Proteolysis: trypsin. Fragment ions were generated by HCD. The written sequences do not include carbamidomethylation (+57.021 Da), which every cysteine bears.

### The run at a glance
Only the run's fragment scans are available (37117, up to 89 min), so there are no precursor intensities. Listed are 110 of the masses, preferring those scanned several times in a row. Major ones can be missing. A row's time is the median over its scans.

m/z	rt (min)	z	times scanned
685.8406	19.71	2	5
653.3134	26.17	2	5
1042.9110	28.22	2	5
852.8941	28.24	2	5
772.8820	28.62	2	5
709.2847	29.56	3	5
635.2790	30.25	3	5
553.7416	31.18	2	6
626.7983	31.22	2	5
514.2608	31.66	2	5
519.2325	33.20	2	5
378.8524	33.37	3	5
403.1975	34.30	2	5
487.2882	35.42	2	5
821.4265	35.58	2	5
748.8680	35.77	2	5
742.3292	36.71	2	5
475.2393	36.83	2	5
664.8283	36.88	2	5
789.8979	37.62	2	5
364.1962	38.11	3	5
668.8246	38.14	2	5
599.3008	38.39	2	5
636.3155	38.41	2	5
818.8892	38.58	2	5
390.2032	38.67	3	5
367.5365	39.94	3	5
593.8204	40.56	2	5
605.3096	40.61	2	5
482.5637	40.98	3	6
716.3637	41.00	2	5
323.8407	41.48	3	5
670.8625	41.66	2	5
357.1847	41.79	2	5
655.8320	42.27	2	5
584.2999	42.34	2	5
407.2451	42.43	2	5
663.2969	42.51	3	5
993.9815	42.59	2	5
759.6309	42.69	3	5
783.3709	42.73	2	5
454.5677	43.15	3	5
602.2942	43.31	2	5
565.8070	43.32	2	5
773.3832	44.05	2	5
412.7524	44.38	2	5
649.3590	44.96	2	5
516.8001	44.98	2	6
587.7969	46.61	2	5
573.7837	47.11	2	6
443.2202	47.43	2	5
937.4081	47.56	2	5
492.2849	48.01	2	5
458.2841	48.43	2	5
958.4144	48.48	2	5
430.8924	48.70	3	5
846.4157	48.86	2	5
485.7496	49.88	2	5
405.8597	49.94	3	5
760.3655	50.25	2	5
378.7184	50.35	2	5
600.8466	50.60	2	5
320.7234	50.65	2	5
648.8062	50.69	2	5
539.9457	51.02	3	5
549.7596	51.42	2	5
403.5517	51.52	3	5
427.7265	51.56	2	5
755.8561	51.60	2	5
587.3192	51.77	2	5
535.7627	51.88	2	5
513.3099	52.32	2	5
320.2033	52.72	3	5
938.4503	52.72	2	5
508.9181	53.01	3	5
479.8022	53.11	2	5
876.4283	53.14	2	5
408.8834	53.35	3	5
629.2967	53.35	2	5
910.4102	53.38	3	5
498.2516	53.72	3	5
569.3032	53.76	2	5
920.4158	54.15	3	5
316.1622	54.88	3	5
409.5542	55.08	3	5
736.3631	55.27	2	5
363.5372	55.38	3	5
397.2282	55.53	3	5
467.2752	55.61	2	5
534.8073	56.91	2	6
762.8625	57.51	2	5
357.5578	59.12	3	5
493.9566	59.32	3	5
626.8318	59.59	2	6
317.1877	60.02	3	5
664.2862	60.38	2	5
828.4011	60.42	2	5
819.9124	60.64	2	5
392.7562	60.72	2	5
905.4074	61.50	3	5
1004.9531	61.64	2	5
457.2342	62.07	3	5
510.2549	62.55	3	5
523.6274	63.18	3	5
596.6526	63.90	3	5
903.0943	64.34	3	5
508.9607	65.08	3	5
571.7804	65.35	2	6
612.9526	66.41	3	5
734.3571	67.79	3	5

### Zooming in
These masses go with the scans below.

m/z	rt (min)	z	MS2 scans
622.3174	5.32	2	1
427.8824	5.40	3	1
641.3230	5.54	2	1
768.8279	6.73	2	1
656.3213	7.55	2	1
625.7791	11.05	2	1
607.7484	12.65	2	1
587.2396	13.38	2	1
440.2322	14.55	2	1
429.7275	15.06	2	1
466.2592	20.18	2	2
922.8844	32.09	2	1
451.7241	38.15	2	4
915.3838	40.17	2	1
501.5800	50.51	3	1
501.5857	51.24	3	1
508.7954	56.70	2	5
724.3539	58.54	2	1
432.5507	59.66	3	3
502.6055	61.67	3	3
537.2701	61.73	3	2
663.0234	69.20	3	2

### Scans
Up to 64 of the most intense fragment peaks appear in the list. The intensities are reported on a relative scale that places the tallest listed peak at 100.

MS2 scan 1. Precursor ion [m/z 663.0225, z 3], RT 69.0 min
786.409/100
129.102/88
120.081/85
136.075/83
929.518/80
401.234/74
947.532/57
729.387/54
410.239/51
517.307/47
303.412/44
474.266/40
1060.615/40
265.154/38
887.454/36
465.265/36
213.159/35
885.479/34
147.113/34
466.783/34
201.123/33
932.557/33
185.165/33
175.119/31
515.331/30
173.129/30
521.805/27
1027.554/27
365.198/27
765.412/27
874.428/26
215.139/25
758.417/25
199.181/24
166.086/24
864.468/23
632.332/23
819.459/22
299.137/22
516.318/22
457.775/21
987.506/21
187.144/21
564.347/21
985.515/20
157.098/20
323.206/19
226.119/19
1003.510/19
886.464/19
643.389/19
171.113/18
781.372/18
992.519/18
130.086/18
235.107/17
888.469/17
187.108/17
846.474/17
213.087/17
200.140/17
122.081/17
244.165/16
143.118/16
Matched peaks:
175.119 y1
201.123 a2
365.198 y7++
517.307 y5
632.332 y6
729.387 y7
786.409 y8
885.479 y9
1003.510 b9
Suggested sequence: IDMTDKLVSVVGPDSVVGR
ID confidence: fairly high, 90%
Lower-ranked matches: none found

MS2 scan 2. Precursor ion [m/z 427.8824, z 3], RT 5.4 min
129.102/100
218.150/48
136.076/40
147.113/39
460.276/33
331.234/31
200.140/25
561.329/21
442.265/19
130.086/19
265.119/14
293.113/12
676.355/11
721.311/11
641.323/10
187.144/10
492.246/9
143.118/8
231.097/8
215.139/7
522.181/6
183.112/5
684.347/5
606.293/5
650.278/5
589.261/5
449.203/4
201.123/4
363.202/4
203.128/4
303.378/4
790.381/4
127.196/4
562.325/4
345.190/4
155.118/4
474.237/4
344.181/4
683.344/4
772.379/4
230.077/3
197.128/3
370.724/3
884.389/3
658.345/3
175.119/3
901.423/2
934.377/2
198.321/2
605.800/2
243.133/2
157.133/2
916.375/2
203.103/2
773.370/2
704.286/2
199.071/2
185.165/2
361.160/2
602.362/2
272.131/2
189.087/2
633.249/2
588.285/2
Matched peaks:
129.102 y1-H2O
130.086 y1-NH3
136.076 imm(Y)
147.113 y1
183.112 b2-NH3
200.140 b2
201.123 y2-NH3
203.103 internal-TE-CO
215.139 internal-EI-CO
218.150 y2
230.077 internal-ND
231.097 internal-TE
243.133 internal-EI
265.119 internal-YE-CO
293.113 internal-YE
331.234 y3
344.181 internal-TEI
345.190 b3-H2O
361.160 b6++
363.202 b3
442.265 y4-H2O
460.276 y4
474.237 b4-H2O
492.246 b4
522.181 internal-YEND
561.329 y5
588.285 b5-H2O
589.261 b5-NH3
605.800 y10++
606.293 b5
641.323 p++
658.345 y6-H2O
676.355 y6
704.286 b6-NH3
721.311 b6
772.379 y7-H2O
773.370 y7-NH3
901.423 y8-H2O
934.377 b8-NH3
Suggested sequence: AKYENDTEIAK
ID confidence: high, 99%
Lower-ranked matches: none found

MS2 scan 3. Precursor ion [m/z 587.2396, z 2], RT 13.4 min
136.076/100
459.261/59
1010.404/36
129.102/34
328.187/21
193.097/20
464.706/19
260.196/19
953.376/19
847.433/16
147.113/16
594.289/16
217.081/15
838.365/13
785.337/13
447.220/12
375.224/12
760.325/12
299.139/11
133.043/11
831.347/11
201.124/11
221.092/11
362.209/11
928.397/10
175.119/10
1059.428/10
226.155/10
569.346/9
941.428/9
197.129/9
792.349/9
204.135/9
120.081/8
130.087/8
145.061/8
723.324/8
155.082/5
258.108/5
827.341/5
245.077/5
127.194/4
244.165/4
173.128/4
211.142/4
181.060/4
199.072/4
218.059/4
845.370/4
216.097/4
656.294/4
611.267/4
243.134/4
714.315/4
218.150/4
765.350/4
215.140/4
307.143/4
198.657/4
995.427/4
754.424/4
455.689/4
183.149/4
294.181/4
Matched peaks:
120.081 imm(F)
129.102 y1-H2O
130.087 y1-NH3
136.076 imm(Y)
147.113 y1
193.097 a2
221.092 b2
447.220 y4
594.289 y5
723.324 y6
838.365 y7
953.376 y8
1010.404 y9
Suggested sequence: YGDDEFGNEK
ID confidence: high, 99%
Lower-ranked matches: none found

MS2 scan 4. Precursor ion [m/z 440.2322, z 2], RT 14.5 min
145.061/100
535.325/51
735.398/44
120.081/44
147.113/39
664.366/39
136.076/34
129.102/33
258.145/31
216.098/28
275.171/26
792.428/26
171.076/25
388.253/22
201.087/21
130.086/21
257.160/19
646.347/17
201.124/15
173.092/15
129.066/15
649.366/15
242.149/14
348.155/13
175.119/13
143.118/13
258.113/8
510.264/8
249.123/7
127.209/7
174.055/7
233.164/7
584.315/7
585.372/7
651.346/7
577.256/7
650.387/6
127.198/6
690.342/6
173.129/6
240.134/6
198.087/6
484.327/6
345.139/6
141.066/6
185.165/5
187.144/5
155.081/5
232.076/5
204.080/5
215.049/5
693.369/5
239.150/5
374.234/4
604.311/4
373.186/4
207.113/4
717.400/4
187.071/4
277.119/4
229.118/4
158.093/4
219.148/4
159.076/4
Matched peaks:
120.081 imm(F)
129.066 internal-GA
129.102 y1-H2O
130.086 y1-NH3
145.061 b2
147.113 y1
173.092 internal-AE-CO
198.087 b3-H2O
201.087 internal-AE
216.098 b3
242.149 internal-LQ
249.123 internal-EF-CO
257.160 y2-H2O
258.145 y2-NH3
275.171 y2
277.119 internal-EF
345.139 b4
348.155 internal-AEF
388.253 y3
535.325 y4
646.347 y5-H2O
664.366 y5
717.400 y6-H2O
735.398 y6
792.428 y7
Suggested sequence: SGAEFLQK
ID confidence: high, 99%
Lower-ranked matches: none found

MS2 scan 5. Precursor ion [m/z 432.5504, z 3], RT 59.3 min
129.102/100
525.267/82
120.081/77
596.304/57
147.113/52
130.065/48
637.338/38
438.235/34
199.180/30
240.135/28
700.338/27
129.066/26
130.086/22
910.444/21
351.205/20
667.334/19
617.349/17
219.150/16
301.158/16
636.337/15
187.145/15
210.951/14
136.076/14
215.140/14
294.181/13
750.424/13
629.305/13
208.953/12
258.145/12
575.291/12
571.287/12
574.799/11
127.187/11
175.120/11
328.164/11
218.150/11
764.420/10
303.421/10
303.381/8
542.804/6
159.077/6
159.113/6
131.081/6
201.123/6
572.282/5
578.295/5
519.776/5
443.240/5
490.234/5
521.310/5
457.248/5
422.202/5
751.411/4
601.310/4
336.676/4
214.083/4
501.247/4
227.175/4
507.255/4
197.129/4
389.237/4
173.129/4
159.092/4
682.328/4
Matched peaks:
120.081 imm(F)
129.066 b2
129.102 y1-H2O
130.086 y1-NH3
131.081 internal-AS-CO
147.113 y1
159.077 internal-AS
159.092 imm(W)
240.135 internal-EK-H2O
258.145 internal-EK
294.181 y2
351.205 y3
438.235 y4
443.240 internal-KGWA
501.247 internal-EKGW
507.255 y5-H2O
519.776 y10++
525.267 y5
575.291 y11-H2O++
578.295 y6-H2O
596.304 y6
601.310 a6
629.305 b6
682.328 b7-H2O
700.338 b7
910.444 y9
Suggested sequence: GAEKGWAASSGFK
ID confidence: high, 99%
Lower-ranked matches: none found

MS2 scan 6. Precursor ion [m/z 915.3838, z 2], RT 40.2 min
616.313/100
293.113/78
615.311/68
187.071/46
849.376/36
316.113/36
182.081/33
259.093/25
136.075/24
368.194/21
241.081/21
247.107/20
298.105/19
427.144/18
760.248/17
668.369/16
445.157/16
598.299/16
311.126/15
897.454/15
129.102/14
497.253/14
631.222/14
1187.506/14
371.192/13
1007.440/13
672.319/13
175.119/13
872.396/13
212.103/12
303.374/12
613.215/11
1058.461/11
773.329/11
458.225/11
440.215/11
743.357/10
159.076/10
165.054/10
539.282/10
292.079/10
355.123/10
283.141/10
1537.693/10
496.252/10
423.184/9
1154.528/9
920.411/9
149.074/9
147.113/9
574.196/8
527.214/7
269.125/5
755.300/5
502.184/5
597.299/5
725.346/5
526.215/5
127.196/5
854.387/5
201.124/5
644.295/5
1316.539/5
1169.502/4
Matched peaks:
129.102 y1-H2O
147.113 y1
292.079 b2
849.376 y8
920.411 y9
1007.440 y10
1154.528 y11
1187.506 b12-H2O
1537.693 y15
Suggested sequence: MCPANTFSAPGATECSK as its M+1 isotope
ID confidence: medium, 70%
Lower-ranked matches: MCPAN(deam)TFSAPGATECSK (very low, 15%)
The 1 Da shift has two readings: isotope or deamidation.

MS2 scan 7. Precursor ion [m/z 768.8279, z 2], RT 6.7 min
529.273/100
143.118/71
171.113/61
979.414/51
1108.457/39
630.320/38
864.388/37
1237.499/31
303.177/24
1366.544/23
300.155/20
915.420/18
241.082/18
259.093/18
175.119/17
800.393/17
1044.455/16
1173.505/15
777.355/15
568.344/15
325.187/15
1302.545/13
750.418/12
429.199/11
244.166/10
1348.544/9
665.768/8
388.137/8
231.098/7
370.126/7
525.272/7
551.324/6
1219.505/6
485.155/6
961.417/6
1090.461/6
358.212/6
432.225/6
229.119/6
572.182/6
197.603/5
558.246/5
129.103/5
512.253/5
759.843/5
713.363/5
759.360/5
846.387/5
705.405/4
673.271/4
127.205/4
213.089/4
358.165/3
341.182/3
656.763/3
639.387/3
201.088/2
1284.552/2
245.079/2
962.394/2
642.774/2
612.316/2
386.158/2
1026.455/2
Matched peaks:
143.118 a2
171.113 b2
175.119 y1
229.119 internal-VE
231.098 internal-EE-CO
241.082 internal-EE-H2O
245.079 internal-ED
259.093 internal-EE
300.155 b3
303.177 y2
370.126 internal-EEE-H2O
388.137 internal-EEE
429.199 b4
432.225 y3
529.273 y4
558.246 b5
612.316 y5-H2O
630.320 y5
673.271 b6
777.355 y6
800.393 y7-CH4SO
864.388 y7
915.420 y8-CH4SO
962.394 y8-NH3
979.414 y8
1044.455 y9-CH4SO
1108.457 y9
1173.505 y10-CH4SO
1237.499 y10
1302.545 y11-CH4SO
1348.544 y11-H2O
1366.544 y11
Suggested sequence: AVEEEDSM(ox)TPEQR
ID confidence: high, 99%
Lower-ranked matches: none found

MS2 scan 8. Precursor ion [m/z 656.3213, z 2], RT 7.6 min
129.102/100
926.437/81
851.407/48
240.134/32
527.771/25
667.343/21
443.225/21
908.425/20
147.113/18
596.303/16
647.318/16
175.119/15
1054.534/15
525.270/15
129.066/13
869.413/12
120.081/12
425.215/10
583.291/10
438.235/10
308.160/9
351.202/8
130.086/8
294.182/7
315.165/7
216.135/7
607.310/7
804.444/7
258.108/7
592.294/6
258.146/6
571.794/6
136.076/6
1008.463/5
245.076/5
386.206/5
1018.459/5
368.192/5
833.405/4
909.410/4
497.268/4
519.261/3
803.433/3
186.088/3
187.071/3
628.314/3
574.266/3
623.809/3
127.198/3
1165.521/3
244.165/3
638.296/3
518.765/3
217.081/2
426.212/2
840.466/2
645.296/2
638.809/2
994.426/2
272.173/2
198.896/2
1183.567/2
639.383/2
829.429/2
Against scan 5, this peptide measures about 16.00 Da heavier. The peaks in common include that scan's b2, y1, y2, y3, y4, y5 and y6. Moved by the same mass, divided by the ion's charge: scan 5's b6 to 645.296, y9 to 926.437, y10++ to 527.771.
Matched peaks:
120.081 imm(F)
129.066 b2
129.102 y1-H2O
130.086 y1-NH3
147.113 y1
240.134 internal-EK-H2O
258.108 b3
258.146 internal-EK
294.182 y2
315.165 internal-EKG
351.202 y3
368.192 b4-H2O
386.206 b4
425.215 b5-H2O
426.212 y8-H2O++
438.235 y4
443.225 b5
518.765 y10-H2O++
519.261 y10-NH3++
525.270 y5
527.771 y10++
574.266 b12-H2O++
583.291 y11-H2O++
592.294 y11++
596.303 y6
645.296 b6
647.318 p-H2O++
667.343 y7
851.407 y8-H2O
869.413 y8
908.425 y9-H2O
909.410 y9-NH3
926.437 y9
1018.459 b11
1054.534 y10
1165.521 b12
1183.567 y11
Suggested sequence: GAEKGW(ox)AASSGFK
ID confidence: fairly high, 90%
Lower-ranked matches: none found

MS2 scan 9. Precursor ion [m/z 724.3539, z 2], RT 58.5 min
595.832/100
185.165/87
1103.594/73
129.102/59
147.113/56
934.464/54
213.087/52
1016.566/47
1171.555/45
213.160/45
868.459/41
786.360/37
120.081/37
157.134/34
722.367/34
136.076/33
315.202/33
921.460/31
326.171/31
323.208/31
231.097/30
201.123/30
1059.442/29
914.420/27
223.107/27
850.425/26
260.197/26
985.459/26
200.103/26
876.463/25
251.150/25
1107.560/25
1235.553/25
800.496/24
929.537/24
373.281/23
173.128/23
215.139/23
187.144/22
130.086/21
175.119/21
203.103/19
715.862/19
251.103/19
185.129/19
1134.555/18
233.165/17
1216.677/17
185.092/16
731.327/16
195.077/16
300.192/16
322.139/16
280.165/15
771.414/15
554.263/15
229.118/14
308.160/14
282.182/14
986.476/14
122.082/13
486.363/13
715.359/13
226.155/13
Matched peaks:
120.081 imm(F)
136.076 imm(Y)
175.119 y1
185.165 a2
213.160 b2
282.182 b3-H2O
300.192 b3
322.139 internal-SYA
722.367 y6-CH4SO
786.360 y6
850.425 y7-CH4SO
914.420 y7
921.460 y8-CH4SO
985.459 y8
1171.555 y10-CH4SO
1235.553 y10
Suggested sequence: IVSYAQGFM(ox)LM(ox)R
ID confidence: fairly high, 90%
Lower-ranked matches: none found
Likely interfering peptide: ETLSSEDQALLLK/2 at m/z 723.89, with y1 147.113, b2 231.097, y2 260.197, y3 373.281, y4 486.363, y9 1016.566, y10 1103.594, y11 1216.677

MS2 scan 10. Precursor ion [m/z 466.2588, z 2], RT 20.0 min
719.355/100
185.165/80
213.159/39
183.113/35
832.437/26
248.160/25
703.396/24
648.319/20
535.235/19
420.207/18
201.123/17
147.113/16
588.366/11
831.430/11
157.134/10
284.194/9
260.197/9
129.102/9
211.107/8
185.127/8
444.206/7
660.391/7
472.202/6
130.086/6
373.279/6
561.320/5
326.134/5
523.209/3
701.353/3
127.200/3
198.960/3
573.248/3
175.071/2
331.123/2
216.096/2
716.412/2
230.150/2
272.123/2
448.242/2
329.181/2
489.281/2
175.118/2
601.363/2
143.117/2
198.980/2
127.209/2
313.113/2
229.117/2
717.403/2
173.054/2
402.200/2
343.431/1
Matched peaks:
129.102 y1-H2O
130.086 y1-NH3
147.113 y1
157.134 internal-LA-CO
173.054 internal-DG
185.127 internal-LA
185.165 a2
201.123 internal-LD-CO
213.159 b2
229.117 internal-LD
230.150 y2-H2O
248.160 y2
284.194 b3
402.200 y4-H2O
420.207 y4
535.235 y5
648.319 y6
719.355 y7
832.437 y8
Suggested sequence: VLALDGDTK
ID confidence: high, 99%
Lower-ranked matches: none found

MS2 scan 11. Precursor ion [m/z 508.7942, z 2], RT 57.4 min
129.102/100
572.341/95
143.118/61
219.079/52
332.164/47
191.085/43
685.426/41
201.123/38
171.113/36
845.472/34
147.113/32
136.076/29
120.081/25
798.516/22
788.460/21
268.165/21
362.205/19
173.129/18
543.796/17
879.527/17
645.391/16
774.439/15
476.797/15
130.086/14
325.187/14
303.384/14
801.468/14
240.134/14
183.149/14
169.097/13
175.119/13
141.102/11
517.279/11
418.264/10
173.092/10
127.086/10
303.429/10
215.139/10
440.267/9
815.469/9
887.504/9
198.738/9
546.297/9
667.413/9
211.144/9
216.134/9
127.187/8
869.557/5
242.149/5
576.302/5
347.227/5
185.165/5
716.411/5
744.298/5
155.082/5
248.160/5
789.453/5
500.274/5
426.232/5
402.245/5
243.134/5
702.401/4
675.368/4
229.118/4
Matched peaks:
129.102 y1-H2O
130.086 y1-NH3
147.113 y1
155.082 b2-CH4SO
191.085 a2
219.079 b2
248.160 y2
268.165 b3-CH4SO
325.187 internal-PIN
332.164 b3
362.205 y3
426.232 internal-PINT
476.797 p-CH4SO++
500.274 p-NH3++
572.341 y5
667.413 y6-H2O
685.426 y6
798.516 y7
869.557 y8
Suggested sequence: M(ox)ALLPINTK
ID confidence: high, 99%
Lower-ranked matches: none found

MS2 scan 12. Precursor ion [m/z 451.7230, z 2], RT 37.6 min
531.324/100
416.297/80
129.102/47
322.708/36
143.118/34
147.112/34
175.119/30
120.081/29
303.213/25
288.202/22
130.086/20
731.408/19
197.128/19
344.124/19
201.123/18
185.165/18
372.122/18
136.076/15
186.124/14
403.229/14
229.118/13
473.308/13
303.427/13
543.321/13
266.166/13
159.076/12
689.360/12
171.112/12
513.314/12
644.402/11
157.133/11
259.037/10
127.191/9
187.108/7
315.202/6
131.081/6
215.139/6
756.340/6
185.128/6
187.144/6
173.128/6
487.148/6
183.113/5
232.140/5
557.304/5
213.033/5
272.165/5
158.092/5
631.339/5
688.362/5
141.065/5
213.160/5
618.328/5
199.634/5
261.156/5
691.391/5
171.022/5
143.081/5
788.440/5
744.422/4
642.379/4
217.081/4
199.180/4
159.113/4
Matched peaks:
158.092 y1-NH3
175.119 y1
266.166 y4++
288.202 y2
344.124 a3
372.122 b3
416.297 y3
487.148 b4
513.314 y4-H2O
531.324 y4
Suggested sequence: (pyro)-QEMDKLR
ID confidence: very low, 35%
Lower-ranked matches: none found

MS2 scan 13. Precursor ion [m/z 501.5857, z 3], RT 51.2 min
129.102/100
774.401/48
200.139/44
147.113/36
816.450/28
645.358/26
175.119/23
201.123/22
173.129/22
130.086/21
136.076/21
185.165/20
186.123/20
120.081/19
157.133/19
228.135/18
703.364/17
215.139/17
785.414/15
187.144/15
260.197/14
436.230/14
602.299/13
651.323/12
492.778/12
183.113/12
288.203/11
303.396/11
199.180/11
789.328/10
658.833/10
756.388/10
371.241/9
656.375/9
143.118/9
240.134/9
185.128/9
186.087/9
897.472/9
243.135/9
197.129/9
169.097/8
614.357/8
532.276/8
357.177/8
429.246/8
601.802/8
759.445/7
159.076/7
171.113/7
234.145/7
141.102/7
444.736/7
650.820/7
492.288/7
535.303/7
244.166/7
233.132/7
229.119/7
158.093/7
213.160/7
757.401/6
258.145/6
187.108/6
Matched peaks:
158.093 y1-NH3
175.119 y1
186.123 y3++
371.241 y3
601.802 y11++
656.375 y6
785.414 y7
Suggested sequence: KDGGCTVEGEVPVR
ID confidence: fairly high, 90%
Lower-ranked matches: none found

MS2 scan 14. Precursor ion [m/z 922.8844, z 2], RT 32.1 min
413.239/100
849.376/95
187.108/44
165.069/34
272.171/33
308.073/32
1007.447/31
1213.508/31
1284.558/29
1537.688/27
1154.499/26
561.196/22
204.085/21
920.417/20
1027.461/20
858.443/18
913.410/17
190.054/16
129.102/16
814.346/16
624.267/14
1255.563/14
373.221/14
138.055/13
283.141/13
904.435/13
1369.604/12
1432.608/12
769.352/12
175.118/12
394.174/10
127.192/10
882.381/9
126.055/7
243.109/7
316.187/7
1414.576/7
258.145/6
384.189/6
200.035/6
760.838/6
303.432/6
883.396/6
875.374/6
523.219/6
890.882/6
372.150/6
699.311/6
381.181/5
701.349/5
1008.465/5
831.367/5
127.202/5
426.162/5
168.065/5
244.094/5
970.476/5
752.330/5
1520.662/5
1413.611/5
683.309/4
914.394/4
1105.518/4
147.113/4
Matched peaks:
129.102 y1-H2O
147.113 y1
283.141 internal-PAN
308.073 b2
384.189 internal-PANT
394.174 y3
523.219 y4
624.267 y5
752.330 y7
760.838 y15-NH3++
769.352 y15++
831.367 y8-H2O
849.376 y8
890.882 p-CH4SO++
920.417 y9
1007.447 y10
1255.563 y12
1369.604 y13
1520.662 y15-NH3
1537.688 y15
Suggested sequence: M(ox)CPANTFSAPGATECSK
ID confidence: high, 99%
Lower-ranked matches: none found

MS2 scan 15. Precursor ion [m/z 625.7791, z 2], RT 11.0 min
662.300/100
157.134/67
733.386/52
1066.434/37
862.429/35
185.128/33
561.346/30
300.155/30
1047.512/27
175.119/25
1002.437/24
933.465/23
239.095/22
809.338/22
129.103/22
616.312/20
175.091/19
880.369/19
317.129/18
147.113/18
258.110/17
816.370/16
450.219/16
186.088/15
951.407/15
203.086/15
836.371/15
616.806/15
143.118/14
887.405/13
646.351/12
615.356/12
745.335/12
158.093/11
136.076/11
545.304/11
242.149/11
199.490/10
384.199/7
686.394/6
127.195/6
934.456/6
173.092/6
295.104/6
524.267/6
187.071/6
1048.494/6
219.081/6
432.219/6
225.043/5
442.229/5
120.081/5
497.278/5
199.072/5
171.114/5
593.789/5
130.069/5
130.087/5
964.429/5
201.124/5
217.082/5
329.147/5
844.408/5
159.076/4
Matched peaks:
129.103 y1-H2O
130.087 y1-NH3
147.113 y1
157.134 a2
185.128 b2
258.110 internal-DAA
300.155 b3
442.229 b5
450.219 y4
662.300 y6
745.335 y7-CH4SO
809.338 y7
816.370 y8-CH4SO
880.369 y8
887.405 y9-CH4SO
951.407 y9
1002.437 y10-CH4SO
1066.434 y10
Suggested sequence: ALDAAM(ox)PDDSTK
ID confidence: high, 99%
Lower-ranked matches: none found

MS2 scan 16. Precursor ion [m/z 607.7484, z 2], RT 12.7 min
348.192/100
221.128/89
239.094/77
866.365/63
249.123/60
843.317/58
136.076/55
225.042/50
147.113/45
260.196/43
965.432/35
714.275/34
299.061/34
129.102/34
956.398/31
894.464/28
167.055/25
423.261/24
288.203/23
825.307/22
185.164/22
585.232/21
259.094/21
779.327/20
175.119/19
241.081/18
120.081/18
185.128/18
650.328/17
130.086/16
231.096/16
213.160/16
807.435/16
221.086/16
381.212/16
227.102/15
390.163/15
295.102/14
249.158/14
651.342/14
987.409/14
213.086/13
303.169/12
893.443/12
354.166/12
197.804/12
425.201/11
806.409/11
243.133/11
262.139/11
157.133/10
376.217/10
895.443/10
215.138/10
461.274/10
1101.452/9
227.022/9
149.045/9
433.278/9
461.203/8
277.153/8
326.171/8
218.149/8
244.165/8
Matched peaks:
129.102 y1-H2O
130.086 y1-NH3
136.076 imm(Y)
147.113 y1
231.096 a2
241.081 b2-H2O
259.094 b2
262.139 y2
354.166 b3-H2O
425.201 y3
585.232 y4
714.275 y5
825.307 y6-H2O
843.317 y6
956.398 y7
Suggested sequence: EEIEECYDK
ID confidence: high, 99%
Lower-ranked matches: none found

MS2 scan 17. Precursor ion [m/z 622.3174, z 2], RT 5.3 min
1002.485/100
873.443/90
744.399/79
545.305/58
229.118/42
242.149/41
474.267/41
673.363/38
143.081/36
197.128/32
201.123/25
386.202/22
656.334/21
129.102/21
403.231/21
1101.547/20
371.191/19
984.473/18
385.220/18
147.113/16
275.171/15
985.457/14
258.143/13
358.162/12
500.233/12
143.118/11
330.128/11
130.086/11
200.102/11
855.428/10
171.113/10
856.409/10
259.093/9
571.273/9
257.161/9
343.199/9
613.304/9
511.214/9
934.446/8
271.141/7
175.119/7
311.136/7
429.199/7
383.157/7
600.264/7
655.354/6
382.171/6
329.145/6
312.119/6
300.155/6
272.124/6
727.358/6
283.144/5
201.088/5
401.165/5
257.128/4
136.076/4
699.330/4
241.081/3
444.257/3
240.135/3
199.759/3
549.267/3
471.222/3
Matched peaks:
129.102 y1-H2O
130.086 y1-NH3
143.081 b2
143.118 internal-AV-CO
147.113 y1
171.113 internal-AV
200.102 internal-AQ
201.088 internal-EA
201.123 internal-VE-CO
229.118 internal-VE
241.081 internal-EE-H2O
242.149 b3
257.161 y2-H2O
258.143 y2-NH3
259.093 internal-EE
271.141 internal-AQA
275.171 y2
300.155 internal-AVE
311.136 internal-EAQ-H2O
312.119 internal-EEA-H2O
329.145 internal-EAQ
330.128 internal-EEA
343.199 a4
358.162 internal-VEE
371.191 b4
385.220 y3-H2O
386.202 y3-NH3
403.231 y3
429.199 internal-AVEE
474.267 y4
500.233 b5
545.305 y5
571.273 b6
656.334 y6-NH3
673.363 y6
699.330 b7
744.399 y7
855.428 y8-H2O
856.409 y8-NH3
873.443 y8
984.473 y9-H2O
985.457 y9-NH3
1002.485 y9
1101.547 y10
Suggested sequence: AAVEEAQAAQQK
ID confidence: high, 99%
Lower-ranked matches: none found

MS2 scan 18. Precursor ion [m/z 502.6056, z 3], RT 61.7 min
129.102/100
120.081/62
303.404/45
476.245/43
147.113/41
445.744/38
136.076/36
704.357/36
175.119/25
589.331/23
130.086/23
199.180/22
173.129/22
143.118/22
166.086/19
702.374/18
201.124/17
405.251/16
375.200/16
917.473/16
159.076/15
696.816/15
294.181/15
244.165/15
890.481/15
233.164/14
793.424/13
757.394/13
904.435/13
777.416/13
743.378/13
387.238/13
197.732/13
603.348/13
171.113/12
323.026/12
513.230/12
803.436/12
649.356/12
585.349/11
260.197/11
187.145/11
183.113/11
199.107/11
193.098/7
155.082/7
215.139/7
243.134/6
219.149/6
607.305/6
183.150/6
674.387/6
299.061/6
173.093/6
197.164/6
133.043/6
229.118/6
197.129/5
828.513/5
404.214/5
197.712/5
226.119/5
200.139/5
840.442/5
Matched peaks:
136.076 imm(Y)
175.119 y1
375.200 y3
387.238 b3-H2O
405.251 b3
476.245 y4
513.230 internal-PTAQD
589.331 y5
603.348 b5
674.387 b6
704.357 y6
917.473 b8
Suggested sequence: KYLPTAQDLTAER
ID confidence: high, 99%
Lower-ranked matches: none found

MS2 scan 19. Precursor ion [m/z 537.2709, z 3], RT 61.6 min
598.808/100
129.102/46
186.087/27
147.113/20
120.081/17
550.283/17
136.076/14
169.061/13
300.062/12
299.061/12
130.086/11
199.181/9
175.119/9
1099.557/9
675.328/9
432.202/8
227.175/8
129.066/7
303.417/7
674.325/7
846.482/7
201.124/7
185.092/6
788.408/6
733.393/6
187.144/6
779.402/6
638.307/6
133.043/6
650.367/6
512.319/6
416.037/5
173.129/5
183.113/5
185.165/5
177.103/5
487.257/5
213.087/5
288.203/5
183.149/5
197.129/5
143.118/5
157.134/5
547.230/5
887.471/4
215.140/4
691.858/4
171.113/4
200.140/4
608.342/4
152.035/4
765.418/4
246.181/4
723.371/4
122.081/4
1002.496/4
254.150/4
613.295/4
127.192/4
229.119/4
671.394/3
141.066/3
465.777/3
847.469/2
Matched peaks:
133.043 imm(C(cam))
169.061 b2-NH3
175.119 y1
186.087 b2
432.202 y3
547.230 y4
550.283 y9++
598.808 y10++
675.328 y5
788.408 y6
887.471 y7
1002.496 y8
1099.557 y9
Suggested sequence: GQLDPPDVLKDCPR
ID confidence: high, 99%
Lower-ranked matches: none found

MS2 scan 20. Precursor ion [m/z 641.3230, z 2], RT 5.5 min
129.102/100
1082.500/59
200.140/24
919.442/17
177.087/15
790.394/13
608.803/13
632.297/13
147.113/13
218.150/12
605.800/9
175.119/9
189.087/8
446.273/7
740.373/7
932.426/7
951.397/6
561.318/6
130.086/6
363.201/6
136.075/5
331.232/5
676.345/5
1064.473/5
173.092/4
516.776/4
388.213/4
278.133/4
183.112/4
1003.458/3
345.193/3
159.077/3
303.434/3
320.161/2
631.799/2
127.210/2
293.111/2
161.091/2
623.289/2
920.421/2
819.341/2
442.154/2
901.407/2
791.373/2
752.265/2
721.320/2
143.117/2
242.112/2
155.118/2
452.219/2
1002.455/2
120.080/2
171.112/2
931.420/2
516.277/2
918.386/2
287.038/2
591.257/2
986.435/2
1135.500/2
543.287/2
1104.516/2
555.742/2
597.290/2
The same neutral mass as scan 2, at another charge and at about the same time. The peaks in common include that scan's b3, b6, y1, y2, y3, y5, y6 and y10++.
Matched peaks:
129.102 y1-H2O
130.086 y1-NH3
136.075 imm(Y)
147.113 y1
183.112 b2-NH3
200.140 b2
218.150 y2
293.111 internal-YE
331.232 y3
345.193 b3-H2O
363.201 b3
561.318 y5
597.290 y10-NH3++
605.800 y10++
676.345 y6
721.320 b6
790.394 y7
919.442 y8
951.397 b8
1064.473 b9
1082.500 y9
Suggested sequence: AKYENDTEIAK
ID confidence: high, 99%
Lower-ranked matches: none found

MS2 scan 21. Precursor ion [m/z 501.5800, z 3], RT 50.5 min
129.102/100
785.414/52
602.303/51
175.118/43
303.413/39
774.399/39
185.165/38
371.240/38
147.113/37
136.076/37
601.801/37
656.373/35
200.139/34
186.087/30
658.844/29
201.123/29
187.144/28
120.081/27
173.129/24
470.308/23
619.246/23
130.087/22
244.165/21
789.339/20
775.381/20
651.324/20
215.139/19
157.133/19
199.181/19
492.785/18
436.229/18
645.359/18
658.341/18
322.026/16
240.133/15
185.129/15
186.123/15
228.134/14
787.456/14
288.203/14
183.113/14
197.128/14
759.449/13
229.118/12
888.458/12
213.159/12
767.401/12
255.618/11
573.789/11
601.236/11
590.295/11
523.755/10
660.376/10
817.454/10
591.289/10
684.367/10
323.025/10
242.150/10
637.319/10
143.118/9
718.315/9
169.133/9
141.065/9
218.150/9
Same precursor as scan 13. Shared peaks include scan 13's y1, y3, y3++, y6, y7 and y11++.
Matched peaks:
175.118 y1
186.123 y3++
371.240 y3
470.308 y4
601.236 b6-H2O
601.801 y11++
602.303 y11++ isotope
619.246 b6
656.373 y6
718.315 b7
767.401 y7-H2O
785.414 y7
Suggested sequence: KDGGCTVEGEVPVR
ID confidence: high, 99%
Lower-ranked matches: none found

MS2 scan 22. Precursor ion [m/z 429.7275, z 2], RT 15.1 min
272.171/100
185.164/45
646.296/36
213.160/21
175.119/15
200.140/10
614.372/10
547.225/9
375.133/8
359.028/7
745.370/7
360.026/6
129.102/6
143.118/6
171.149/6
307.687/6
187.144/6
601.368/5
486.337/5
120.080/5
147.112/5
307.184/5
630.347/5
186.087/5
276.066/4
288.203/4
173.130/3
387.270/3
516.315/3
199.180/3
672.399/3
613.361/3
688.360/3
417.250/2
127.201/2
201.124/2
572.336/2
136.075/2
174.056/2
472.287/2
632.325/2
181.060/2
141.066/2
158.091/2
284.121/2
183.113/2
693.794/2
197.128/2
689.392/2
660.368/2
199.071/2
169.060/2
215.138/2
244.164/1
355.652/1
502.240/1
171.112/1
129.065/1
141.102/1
Matched peaks:
158.091 y1-NH3
175.119 y1
185.164 a2
213.160 b2
272.171 y2
276.066 internal-DC
375.133 internal-VDC
547.225 y4
646.296 y5
745.370 y6
Suggested sequence: IVVDCPR
ID confidence: very low, 35%
Lower-ranked matches: LVVDCPR (very low, 35%)
Leucine and isoleucine cannot be told apart here.

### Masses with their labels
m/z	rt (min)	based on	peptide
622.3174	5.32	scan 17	AAVEEAQAAQQK
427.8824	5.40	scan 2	AKYENDTEIAK
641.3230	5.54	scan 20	AKYENDTEIAK
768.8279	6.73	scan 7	AVEEEDSM(ox)TPEQR
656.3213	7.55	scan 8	GAEKGW(ox)AASSGFK
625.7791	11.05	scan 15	ALDAAM(ox)PDDSTK
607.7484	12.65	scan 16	EEIEECYDK
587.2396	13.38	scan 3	YGDDEFGNEK
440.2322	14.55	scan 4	SGAEFLQK
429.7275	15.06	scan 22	IVVDCPR (only a guess)
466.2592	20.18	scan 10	VLALDGDTK
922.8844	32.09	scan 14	M(ox)CPANTFSAPGATECSK
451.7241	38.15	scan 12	(pyro)-QEMDKLR (only a guess)
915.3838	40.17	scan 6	MCPANTFSAPGATECSK as its M+1 isotope (uncertain)
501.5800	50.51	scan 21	KDGGCTVEGEVPVR
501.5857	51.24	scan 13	KDGGCTVEGEVPVR
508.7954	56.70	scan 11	M(ox)ALLPINTK
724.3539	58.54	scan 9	IVSYAQGFM(ox)LM(ox)R
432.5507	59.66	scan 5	GAEKGWAASSGFK
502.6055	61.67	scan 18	KYLPTAQDLTAER
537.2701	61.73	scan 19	GQLDPPDVLKDCPR
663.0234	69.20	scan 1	IDMTDKLVSVVGPDSVVGR